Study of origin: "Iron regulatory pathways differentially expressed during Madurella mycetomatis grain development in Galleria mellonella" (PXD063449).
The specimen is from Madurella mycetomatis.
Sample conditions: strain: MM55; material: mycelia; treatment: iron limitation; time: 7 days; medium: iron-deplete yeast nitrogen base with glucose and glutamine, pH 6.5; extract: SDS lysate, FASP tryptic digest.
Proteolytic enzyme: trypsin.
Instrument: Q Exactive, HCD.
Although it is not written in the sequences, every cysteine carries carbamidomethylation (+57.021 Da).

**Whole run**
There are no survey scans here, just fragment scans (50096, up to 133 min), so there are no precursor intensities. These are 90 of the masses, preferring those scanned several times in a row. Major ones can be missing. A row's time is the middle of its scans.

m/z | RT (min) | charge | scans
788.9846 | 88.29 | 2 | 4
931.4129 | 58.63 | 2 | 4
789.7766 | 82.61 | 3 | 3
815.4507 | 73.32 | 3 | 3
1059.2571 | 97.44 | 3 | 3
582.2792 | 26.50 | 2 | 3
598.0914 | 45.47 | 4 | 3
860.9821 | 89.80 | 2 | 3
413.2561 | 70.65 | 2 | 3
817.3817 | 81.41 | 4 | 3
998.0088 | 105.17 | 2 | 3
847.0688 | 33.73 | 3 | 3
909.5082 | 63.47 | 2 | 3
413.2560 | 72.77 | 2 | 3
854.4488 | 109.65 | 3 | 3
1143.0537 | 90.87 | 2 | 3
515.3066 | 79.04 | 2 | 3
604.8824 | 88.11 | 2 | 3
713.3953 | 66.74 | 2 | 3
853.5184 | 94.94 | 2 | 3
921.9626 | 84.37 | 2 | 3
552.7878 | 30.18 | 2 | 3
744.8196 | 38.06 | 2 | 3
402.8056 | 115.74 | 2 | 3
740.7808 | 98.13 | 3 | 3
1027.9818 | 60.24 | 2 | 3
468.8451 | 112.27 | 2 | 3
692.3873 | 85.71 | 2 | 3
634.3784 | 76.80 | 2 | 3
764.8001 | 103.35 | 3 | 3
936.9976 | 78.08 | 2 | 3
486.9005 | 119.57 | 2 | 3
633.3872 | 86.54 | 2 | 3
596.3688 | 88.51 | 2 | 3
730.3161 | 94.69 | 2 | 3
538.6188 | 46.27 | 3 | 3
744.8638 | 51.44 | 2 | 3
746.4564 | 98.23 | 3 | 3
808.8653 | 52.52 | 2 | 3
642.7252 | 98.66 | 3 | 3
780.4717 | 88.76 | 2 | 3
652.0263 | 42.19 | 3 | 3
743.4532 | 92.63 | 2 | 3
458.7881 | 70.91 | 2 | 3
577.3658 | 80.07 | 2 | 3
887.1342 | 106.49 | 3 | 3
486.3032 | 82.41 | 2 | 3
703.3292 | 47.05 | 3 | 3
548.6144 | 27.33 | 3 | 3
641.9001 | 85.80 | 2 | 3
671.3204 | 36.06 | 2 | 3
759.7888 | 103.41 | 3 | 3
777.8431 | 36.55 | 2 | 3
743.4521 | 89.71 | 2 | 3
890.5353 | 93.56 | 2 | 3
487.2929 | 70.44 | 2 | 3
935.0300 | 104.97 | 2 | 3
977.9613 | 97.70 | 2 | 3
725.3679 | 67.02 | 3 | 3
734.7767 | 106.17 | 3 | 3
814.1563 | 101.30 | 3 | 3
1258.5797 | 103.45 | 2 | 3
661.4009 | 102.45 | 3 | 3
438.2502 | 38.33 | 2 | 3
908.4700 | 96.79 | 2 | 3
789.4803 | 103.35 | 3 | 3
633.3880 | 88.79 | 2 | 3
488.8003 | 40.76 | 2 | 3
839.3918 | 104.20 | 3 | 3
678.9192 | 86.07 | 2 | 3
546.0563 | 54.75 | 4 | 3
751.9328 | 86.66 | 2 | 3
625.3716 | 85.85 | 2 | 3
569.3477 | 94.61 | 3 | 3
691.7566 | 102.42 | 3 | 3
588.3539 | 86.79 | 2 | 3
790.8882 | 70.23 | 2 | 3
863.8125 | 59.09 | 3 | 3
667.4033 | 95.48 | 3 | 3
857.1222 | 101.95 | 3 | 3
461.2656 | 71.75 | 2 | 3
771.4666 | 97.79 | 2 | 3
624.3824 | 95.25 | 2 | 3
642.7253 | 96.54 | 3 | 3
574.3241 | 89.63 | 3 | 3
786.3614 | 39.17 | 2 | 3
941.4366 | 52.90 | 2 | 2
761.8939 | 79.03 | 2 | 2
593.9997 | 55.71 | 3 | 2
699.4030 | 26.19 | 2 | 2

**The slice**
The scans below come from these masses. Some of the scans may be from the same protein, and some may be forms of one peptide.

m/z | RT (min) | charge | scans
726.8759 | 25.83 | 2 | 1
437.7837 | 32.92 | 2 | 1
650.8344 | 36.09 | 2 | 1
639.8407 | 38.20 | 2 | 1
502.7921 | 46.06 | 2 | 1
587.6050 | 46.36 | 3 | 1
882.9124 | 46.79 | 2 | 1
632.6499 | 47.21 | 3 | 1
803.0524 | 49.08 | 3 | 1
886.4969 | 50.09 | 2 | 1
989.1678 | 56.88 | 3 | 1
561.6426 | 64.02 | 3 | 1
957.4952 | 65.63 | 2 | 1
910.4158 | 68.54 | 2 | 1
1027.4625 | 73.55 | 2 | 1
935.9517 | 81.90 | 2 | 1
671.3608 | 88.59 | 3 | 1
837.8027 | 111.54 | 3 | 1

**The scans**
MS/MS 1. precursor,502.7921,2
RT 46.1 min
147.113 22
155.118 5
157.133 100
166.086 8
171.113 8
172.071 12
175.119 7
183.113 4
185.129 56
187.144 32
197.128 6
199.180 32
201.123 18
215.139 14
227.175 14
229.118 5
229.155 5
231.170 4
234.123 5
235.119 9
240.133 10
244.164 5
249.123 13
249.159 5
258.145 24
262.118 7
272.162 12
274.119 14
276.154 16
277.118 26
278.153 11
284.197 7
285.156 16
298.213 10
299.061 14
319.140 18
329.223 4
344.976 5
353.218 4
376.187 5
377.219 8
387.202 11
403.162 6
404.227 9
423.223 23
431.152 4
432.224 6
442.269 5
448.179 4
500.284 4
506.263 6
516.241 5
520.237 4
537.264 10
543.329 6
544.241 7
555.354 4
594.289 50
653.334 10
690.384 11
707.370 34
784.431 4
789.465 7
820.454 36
Top hit: AILLGNFEK
Match probability: 99%
Other candidates: none
Labelled peaks:
157.133 a_2+
185.129 b_2+
594.289 y_5+
820.454 y_7+
707.370 y_6+
199.180 int. IL-CO
277.118 int. FE
258.145 y_2-H2O+
423.223 y_3+
147.113 y_1+
319.140 int. GNF
276.154 y_2+
285.156 int. LGN
227.175 int. IL
249.123 int. FE-CO
172.071 int. GN
537.264 y_4+
298.213 b_3+
171.113 int. LG
262.118 int. NF
284.197 int. LLG
432.224 int. LGNF
234.123 int. NF-CO
448.179 int. GNFE
520.237 y_4-NH3+

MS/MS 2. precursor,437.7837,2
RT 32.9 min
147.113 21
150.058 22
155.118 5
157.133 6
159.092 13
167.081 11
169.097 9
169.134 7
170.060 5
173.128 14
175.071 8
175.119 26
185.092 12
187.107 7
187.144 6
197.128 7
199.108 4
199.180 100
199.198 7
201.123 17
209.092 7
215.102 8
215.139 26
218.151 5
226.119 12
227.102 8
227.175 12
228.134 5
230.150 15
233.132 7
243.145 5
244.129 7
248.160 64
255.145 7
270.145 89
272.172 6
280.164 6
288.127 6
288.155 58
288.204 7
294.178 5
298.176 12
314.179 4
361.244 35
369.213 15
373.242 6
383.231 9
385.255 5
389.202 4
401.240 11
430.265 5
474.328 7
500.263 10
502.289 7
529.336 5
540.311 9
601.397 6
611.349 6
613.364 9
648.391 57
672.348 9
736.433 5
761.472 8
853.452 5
Top hit: LISSIITK
Match probability: 99%
Other candidates: none
Labelled peaks:
199.180 a_2+
270.145 int. ISS-H2O
248.160 y_2+
288.155 int. ISS
648.391 y_6+
361.244 y_3+
147.113 y_1+
230.150 y_2-H2O+
227.175 b_2+
401.240 b_4+
383.231 b_4-H2O+
761.472 y_7+
474.328 y_4+
373.242 a_4+

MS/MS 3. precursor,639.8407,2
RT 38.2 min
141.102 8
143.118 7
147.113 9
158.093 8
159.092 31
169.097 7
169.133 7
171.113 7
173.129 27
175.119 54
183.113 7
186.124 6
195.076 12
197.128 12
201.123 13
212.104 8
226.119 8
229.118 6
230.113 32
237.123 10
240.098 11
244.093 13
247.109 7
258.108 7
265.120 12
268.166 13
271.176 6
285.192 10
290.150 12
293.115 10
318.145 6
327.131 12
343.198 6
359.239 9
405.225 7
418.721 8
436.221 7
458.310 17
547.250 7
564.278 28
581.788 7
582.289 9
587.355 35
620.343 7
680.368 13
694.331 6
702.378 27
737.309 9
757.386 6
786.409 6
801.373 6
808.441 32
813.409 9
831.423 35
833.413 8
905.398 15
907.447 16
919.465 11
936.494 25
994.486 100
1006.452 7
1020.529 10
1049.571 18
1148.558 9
Top hit: TQLQGASFSLAR
Match probability: 99%
Other candidates: none
Labelled peaks:
175.119 y_1+
808.441 y_8+
230.113 b_2+
936.494 y_9+
1049.571 y_10+
680.368 y_6+
919.465 y_9-NH3+
359.239 y_3+
582.289 b_6-NH3+
212.104 b_2-H2O+
158.093 y_1-NH3+
833.413 b_8+
343.198 b_3+

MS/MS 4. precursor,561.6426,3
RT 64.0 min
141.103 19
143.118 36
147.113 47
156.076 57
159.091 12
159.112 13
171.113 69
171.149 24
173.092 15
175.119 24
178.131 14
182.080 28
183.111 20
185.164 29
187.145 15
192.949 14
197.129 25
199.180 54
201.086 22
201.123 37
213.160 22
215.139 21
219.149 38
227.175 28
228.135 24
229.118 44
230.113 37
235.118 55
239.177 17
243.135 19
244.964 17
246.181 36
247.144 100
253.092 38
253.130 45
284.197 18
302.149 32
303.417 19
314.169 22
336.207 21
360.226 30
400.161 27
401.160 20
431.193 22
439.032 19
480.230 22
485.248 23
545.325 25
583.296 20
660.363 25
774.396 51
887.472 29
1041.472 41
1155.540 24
Top hit: LGLLFDHLNN(deam)GELVK
Match probability: 95%
Other candidates: none
Labelled peaks:
171.113 b_2+
774.396 y_7+
147.113 y_1+
143.118 a_2+
246.181 y_2+
887.472 y_8+
400.161 int. FDH
660.363 y_6+
545.325 y_5+
284.197 b_3+

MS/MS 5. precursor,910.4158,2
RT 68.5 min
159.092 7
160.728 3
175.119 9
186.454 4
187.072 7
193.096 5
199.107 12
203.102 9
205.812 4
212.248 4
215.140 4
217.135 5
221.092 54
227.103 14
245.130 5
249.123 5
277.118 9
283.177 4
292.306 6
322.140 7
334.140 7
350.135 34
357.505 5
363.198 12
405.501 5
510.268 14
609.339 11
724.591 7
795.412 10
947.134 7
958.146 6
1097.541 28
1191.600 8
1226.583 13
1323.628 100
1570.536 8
Top hit: YGEFPESTNWVFSTR
Match probability: 99%
Other candidates: none
Labelled peaks:
1323.628 y_11+
221.092 b_2+
350.135 b_3+
1097.541 y_9+
227.103 int. PE
510.268 y_4+
1226.583 y_10+
199.107 int. PE-CO
363.198 y_3+
609.339 y_5+
795.412 y_6+
175.119 y_1+
277.118 int. EF
322.140 a_3+
187.072 int. GE
334.140 int. GEF
159.092 Imm-W
249.123 int. EF-CO
193.096 a_2+
217.135 int. FP-CO
245.130 int. FP

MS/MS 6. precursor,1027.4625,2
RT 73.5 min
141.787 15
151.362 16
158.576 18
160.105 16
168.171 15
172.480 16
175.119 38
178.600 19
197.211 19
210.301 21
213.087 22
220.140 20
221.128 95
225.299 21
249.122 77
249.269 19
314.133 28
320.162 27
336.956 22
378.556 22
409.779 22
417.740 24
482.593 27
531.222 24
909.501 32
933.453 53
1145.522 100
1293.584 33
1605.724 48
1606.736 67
Top hit: TFAEPSEFPDLCEALGDR
Match probability: 90%
Other candidates: none
Labelled peaks:
1145.522 y_10+
221.128 a_2+
249.122 b_2+
1606.736 y_14+ 13C
933.453 y_8+
1605.724 y_14+
175.119 y_1+
314.133 int. EPS
320.162 b_3+
213.087 int. PD

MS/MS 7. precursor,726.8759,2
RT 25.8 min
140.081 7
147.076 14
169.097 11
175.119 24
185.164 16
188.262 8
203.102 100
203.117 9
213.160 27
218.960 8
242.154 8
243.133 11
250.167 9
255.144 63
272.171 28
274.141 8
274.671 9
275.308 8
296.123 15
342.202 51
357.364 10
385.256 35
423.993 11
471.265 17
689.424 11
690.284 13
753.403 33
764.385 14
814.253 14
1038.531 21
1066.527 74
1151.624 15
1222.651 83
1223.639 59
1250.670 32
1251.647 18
Top hit: SGIGRPGQPSEIAPS
Match probability: 85%
Other candidates: none
Labelled peaks:
203.102 y_2+
1222.651 a_13+
1066.527 b_11+
753.403 b_8+
1250.670 b_13+
1038.531 a_11+
471.265 b_5+
274.141 y_3+

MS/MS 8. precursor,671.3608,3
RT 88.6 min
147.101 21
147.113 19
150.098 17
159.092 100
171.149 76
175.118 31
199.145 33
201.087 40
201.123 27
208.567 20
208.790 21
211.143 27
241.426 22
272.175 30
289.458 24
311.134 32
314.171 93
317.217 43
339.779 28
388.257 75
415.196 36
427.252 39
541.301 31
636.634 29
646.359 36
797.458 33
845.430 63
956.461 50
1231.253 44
Top hit: VVDIWIAELQEAEQAGLK
Match probability: 90%
Other candidates: none
Labelled peaks:
159.092 Imm-W
314.171 b_3+
171.149 a_2+
388.257 y_4+
845.430 y_8+
956.461 y_9-NH3+
317.217 y_3+
201.087 int. AE
427.252 b_4+
415.196 int. DIW
797.458 b_7+
199.145 b_2+
147.113 y_1+

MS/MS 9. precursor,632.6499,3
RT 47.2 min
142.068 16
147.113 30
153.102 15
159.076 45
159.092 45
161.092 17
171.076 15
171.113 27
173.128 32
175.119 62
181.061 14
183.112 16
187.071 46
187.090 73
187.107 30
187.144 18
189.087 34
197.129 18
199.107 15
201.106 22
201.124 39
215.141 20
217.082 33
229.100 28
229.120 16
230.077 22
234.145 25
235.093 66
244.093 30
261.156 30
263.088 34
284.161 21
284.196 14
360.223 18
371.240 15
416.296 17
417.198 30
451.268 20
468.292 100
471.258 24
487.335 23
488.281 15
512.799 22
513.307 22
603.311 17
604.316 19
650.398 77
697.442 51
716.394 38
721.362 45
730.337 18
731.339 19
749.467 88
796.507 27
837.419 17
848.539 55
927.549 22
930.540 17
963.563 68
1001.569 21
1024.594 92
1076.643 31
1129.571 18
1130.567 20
Top hit: DAGNWNDVPMVTKPPVR
Match probability: 99%
Other candidates: none
Labelled peaks:
468.292 y_4+
1024.594 y_9+
175.119 y_1+
697.442 y_6+
187.071 b_2+
159.092 Imm-W
159.076 a_2+
244.093 b_3+
796.507 y_7+
512.799 y_9++
927.549 y_8+
451.268 y_4-NH3+
371.240 y_3+

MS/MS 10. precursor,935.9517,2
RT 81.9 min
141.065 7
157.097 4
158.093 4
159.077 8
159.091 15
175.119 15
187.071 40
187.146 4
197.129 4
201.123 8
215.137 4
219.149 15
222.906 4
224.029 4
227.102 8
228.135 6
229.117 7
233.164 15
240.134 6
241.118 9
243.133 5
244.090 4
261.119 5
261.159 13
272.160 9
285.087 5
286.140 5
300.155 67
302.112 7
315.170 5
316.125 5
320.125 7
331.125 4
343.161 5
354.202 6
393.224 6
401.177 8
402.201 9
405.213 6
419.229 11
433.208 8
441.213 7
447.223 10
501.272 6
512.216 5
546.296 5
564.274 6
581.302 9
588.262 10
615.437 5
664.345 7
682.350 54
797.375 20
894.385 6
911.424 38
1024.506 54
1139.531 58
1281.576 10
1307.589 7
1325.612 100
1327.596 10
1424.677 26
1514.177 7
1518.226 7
Top hit: GELFVWDINDTSTAFR
Match probability: 99%
Other candidates: none
Labelled peaks:
1325.612 y_11+
300.155 b_3+
1139.531 y_10+
682.350 y_6+
1024.506 y_9+
187.071 b_2+
911.424 y_8+
1424.677 y_12+
797.375 y_7+
159.091 Imm-W
175.119 y_1+
233.164 int. LF-CO
261.159 int. LF
419.229 a_4+
447.223 b_4+
581.302 y_5+
272.160 a_3+
201.123 int. DI-CO
159.077 a_2+
229.117 int. DI
664.345 y_6-H2O+
302.112 int. WD
1307.589 y_11-H2O+
228.135 int. IN
564.274 y_5-NH3+
393.224 y_3+
343.161 int. DIN
243.133 int. EL
546.296 b_5+
158.093 y_1-NH3+
215.137 int. EL-CO
331.125 int. NDT

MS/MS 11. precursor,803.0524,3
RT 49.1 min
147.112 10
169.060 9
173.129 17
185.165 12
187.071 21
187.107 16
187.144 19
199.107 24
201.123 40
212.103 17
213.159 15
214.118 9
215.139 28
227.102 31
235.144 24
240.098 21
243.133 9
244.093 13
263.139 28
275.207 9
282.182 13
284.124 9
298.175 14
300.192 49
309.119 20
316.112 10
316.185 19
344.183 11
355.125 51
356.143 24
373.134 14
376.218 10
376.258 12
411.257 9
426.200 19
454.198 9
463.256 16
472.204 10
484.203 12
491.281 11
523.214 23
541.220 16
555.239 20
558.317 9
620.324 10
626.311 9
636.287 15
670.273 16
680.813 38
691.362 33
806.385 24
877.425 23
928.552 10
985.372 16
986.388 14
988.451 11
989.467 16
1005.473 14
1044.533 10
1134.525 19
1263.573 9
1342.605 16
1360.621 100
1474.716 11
Top hit: EGADVSIVYLPEEQADAEDTKK
Match probability: 99%
Other candidates: none
Labelled peaks:
1360.621 y_12+
355.125 b_4-H2O+
300.192 int. VSI
201.123 int. SI
680.813 y_12++
691.362 y_6+
227.102 int. PE
263.139 int. VY
235.144 int. VY-CO
356.143 int. PEE
806.385 y_7+
199.107 int. PE-CO
877.425 y_8+
240.098 b_3-H2O+
187.071 b_2+
555.239 int. PEEQA
1134.525 y_10+
173.129 int. SI-CO
463.256 int. SIVY
541.220 b_6-H2O+
1342.605 y_12-H2O+
187.107 int. VS
213.159 int. IV
373.134 b_4+
244.093 int. GAD
282.182 int. VSI-H2O
376.258 y_3+
185.165 int. IV-CO
484.203 int. PEEQ
491.281 y_4+
988.451 y_9-NH3+
316.112 int. DAE
620.324 y_5+
472.204 b_5+
147.112 y_1+
275.207 y_2+
169.060 b_2-H2O+
1263.573 y_11+

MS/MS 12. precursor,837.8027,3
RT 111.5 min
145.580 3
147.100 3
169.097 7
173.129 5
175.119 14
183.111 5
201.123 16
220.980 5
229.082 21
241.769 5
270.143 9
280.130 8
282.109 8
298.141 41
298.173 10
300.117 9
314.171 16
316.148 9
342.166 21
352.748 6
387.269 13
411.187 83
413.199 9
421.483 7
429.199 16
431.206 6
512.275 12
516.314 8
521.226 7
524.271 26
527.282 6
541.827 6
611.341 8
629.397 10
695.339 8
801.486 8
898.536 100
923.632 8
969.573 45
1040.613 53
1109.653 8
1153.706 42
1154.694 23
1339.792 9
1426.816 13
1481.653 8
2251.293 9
Top hit: (ac)-ADLSIIDTTLSSVLAAPATLEVLR
Match probability: 99%
Other candidates: none
Labelled peaks:
898.536 y_8+
411.187 b_4-H2O+
1040.613 y_10+
969.573 y_9+
298.141 int. DLS-H2O
524.271 b_5-H2O+
342.166 b_3+
229.082 b_2+
429.199 b_4+
201.123 int. LS
314.171 a_3+
175.119 y_1+
387.269 y_3+
1426.816 y_14+
512.275 int. PATLE
629.397 y_5+
270.143 int. PAT
1339.792 y_13+
316.148 int. DLS
611.341 int. PATLEV
516.314 y_4+
801.486 y_7+
169.097 int. AP
173.129 int. LS-CO
183.111 int. LS-H2O

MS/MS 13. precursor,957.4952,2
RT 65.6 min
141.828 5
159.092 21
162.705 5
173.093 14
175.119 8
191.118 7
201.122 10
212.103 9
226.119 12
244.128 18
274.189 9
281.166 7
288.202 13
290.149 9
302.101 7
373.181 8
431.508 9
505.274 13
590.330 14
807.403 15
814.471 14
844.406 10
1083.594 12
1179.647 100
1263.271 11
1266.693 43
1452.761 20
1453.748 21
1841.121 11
Top hit: TAAFAWSPGPNPLVATGTR
Match probability: 90%
Other candidates: none
Labelled peaks:
1179.647 y_12+
1266.693 y_13+
159.092 Imm-W
1452.761 y_14+
244.128 b_3+
173.093 b_2+
814.471 y_8+
590.330 y_12++
505.274 y_5+
226.119 b_3-H2O+
290.149 int. AAF
212.103 int. PN
175.119 y_1+

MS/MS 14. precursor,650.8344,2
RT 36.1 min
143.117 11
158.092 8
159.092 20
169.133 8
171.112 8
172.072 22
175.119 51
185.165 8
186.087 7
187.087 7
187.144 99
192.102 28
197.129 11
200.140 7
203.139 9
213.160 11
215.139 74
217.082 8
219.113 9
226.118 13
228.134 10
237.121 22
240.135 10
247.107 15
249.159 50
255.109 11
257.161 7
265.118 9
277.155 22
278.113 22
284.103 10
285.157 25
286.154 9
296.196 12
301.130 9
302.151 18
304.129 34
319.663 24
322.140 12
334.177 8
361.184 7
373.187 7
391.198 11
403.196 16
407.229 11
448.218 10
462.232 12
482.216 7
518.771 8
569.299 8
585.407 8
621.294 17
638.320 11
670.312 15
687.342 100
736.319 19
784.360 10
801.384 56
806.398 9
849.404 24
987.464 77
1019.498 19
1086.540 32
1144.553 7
Top hit: TLVWNPQTGER
Match probability: 99%
Other candidates: none
Labelled peaks:
687.342 y_6+
187.144 a_2+
987.464 y_8+
215.139 b_2+
801.384 y_7+
175.119 y_1+
1086.540 y_9+
159.092 Imm-W
670.312 y_6-NH3+
226.118 int. PQ
462.232 y_4+
296.196 b_3-H2O+
197.129 b_2-H2O+
213.160 int. LV
784.360 y_7-NH3+
301.130 int. WN
286.154 y_2-H2O+
158.092 y_1-NH3+
185.165 int. LV-CO
361.184 y_3+

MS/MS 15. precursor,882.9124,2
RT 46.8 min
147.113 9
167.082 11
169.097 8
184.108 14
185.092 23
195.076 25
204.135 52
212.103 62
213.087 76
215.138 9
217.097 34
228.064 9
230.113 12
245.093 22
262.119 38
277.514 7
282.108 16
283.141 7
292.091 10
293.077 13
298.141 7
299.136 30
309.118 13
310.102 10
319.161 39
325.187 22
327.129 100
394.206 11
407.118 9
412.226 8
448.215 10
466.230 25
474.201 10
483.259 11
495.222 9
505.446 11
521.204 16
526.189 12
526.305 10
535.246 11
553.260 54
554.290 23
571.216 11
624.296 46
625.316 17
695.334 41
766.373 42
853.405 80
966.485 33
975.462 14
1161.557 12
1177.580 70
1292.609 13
Top hit: FNPDNPNLSAAASFDGK
Match probability: 99%
Other candidates: none
Labelled peaks:
327.129 int. NPD
853.405 y_9+
213.087 int. PD
1177.580 y_12+
212.103 int. NP
553.260 y_5+
204.135 y_2+
624.296 y_6+
766.373 y_8+
695.334 y_7+
319.161 y_3+
262.119 b_2+
966.485 y_10+
466.230 y_4+
185.092 int. PD-CO
554.290 int. PNLSAA
325.187 int. PNL
245.093 b_2-NH3+
184.108 int. NP-CO
230.113 int. SAA
483.259 int. PNLSA
571.216 b_5-NH3+
535.246 y_5-H2O+
474.201 b_4+
448.215 y_4-H2O+
147.113 y_1+

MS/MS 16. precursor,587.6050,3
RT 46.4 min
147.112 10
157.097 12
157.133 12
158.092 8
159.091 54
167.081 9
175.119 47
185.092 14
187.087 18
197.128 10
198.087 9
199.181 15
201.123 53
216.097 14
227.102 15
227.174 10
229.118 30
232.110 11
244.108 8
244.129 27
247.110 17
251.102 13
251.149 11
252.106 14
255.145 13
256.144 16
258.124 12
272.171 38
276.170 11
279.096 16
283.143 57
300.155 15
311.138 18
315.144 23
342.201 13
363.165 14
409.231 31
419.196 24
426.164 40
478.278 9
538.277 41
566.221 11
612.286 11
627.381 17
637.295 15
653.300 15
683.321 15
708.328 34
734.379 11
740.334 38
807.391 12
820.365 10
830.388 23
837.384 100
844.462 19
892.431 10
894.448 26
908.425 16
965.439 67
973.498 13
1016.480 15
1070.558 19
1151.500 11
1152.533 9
Top hit: FYDIAWGAPSDEHPR
Match probability: 99%
Other candidates: none
Labelled peaks:
837.384 y_7+
965.439 y_9+
283.143 a_2+
159.091 Imm-W
201.123 int. DI-CO
175.119 y_1+
538.277 y_4+
426.164 b_3+
740.334 y_6+
272.171 y_2+
409.231 y_3+
229.118 int. DI
419.196 y_7++
315.144 int. AWG
311.138 b_2+
908.425 y_8+
279.096 int. YD
653.300 y_5+
300.155 int. DIA
185.092 int. PS
251.102 int. YD-CO
255.145 y_2-NH3+
157.097 int. PS-CO
258.124 int. AW
566.221 int. PSDEH
820.365 y_7-NH3+
167.081 int. PS-H2O
244.108 int. WG
158.092 y_1-NH3+

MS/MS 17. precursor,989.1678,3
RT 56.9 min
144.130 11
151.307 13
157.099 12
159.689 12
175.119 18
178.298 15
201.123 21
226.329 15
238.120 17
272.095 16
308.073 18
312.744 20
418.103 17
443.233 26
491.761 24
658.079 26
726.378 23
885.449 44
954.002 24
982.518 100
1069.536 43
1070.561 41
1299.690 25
Top hit: TTPSAPPVTSPFPGQTSLQSPPPAGPYQR selected as M+2
Match probability: 55%
Other candidates: none
Labelled peaks:
982.518 y_9+
885.449 y_8+
1069.536 y_10+
443.233 y_8++
491.761 y_9++
201.123 int. VT
175.119 y_1+

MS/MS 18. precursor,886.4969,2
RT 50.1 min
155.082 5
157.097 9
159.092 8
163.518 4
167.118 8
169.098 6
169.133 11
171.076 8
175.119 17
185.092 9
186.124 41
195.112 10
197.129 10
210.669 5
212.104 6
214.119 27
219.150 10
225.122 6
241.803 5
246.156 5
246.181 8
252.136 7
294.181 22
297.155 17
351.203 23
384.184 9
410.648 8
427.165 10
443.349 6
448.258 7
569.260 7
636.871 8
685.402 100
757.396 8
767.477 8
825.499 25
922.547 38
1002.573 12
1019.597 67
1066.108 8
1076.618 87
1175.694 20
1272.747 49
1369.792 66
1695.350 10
Top hit: NVTSPPVGPPPAGQLLAR selected as M+1
Match probability: 99%
Other candidates: none
Labelled peaks:
685.402 y_14++
1076.618 y_11+
1019.597 y_10+
1369.792 y_14+
1272.747 y_13+
186.124 a_2+
922.547 y_9+
214.119 b_2+
825.499 y_8+
351.203 int. PPVG
294.181 int. PPV
1175.694 y_12+
297.155 b_3-H2O+
175.119 y_1+
1002.573 y_10-NH3+
169.133 int. PV-CO
195.112 int. PP
197.129 int. PV
185.092 int. SP
157.097 int. VG
384.184 b_4-H2O+
167.118 int. PP-CO
636.871 y_13++
252.136 int. GPP
448.258 int. PPVGP
169.098 int. PA
246.156 y_2+
155.082 int. GP

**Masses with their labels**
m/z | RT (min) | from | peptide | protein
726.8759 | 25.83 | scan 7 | SGIGRPGQPSEIAPS | Oxidoreductase YhdF (A0A175W3C4)
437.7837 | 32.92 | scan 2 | LISSIITK | Protein transport protein SEC31 (A0A175W258)
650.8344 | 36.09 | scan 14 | TLVWNPQTGER | Protein transport protein SEC31 (A0A175W258)
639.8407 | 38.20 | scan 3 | TQLQGASFSLAR | Protein transport protein SEC31 (A0A175W258)
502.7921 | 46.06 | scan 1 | AILLGNFEK | Protein transport protein SEC31 (A0A175W258)
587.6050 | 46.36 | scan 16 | FYDIAWGAPSDEHPR | Protein transport protein SEC31 (A0A175W258)
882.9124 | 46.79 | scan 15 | FNPDNPNLSAAASFDGK | Protein transport protein SEC31 (A0A175W258)
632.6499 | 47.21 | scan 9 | DAGNWNDVPMVTKPPVR | Protein transport protein SEC31 (A0A175W258)
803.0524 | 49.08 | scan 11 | EGADVSIVYLPEEQADAEDTKK | Oxidoreductase YhdF (A0A175W3C4)
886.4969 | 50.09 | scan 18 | NVTSPPVGPPPAGQLLAR selected as M+1 | Protein transport protein SEC31 (A0A175W258)
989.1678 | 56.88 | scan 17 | TTPSAPPVTSPFPGQTSLQSPPPAGPYQR selected as M+2 (uncertain) | Protein transport protein SEC31 (A0A175W258), if the peptide is right
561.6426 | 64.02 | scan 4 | LGLLFDHLNN(deam)GELVK | Protein transport protein SEC31 (A0A175W258)
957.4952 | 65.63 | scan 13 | TAAFAWSPGPNPLVATGTR | Protein transport protein SEC31 (A0A175W258)
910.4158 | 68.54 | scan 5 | YGEFPESTNWVFSTR | Protein transport protein SEC31 (A0A175W258)
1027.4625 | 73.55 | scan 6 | TFAEPSEFPDLCEALGDR | Protein transport protein SEC31 (A0A175W258)
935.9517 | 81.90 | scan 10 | GELFVWDINDTSTAFR | Protein transport protein SEC31 (A0A175W258)
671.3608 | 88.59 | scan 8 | VVDIWIAELQEAEQAGLK | Protein transport protein SEC31 (A0A175W258)
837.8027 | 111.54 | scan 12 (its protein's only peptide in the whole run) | (ac)-ADLSIIDTTLSSVLAAPATLEVLR | O-methyltransferase MdmC (A0A175W6L1) (rests on one peptide)

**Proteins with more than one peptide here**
- Scans 1, 2, 3, 4, 5, 6, 8, 9, 10, 13, 14, 15, 16 and 18: 14 peptides of Protein transport protein SEC31 (MMYC01_205416, A0A175W258). These scans cover residues 10-28, 70-84, 142-157, 278-320, 352-363, 559-567, 613-620, 643-660, 683-700, 913-929, 977-994 and 1184-1198 of its 1253 residues. Scan 17 may belong here too.
- Scans 7 and 11: 2 peptides of Oxidoreductase YhdF (MMYC01_206707, A0A175W3C4). These scans cover residues 79-100 and 260-274 of its 298 residues.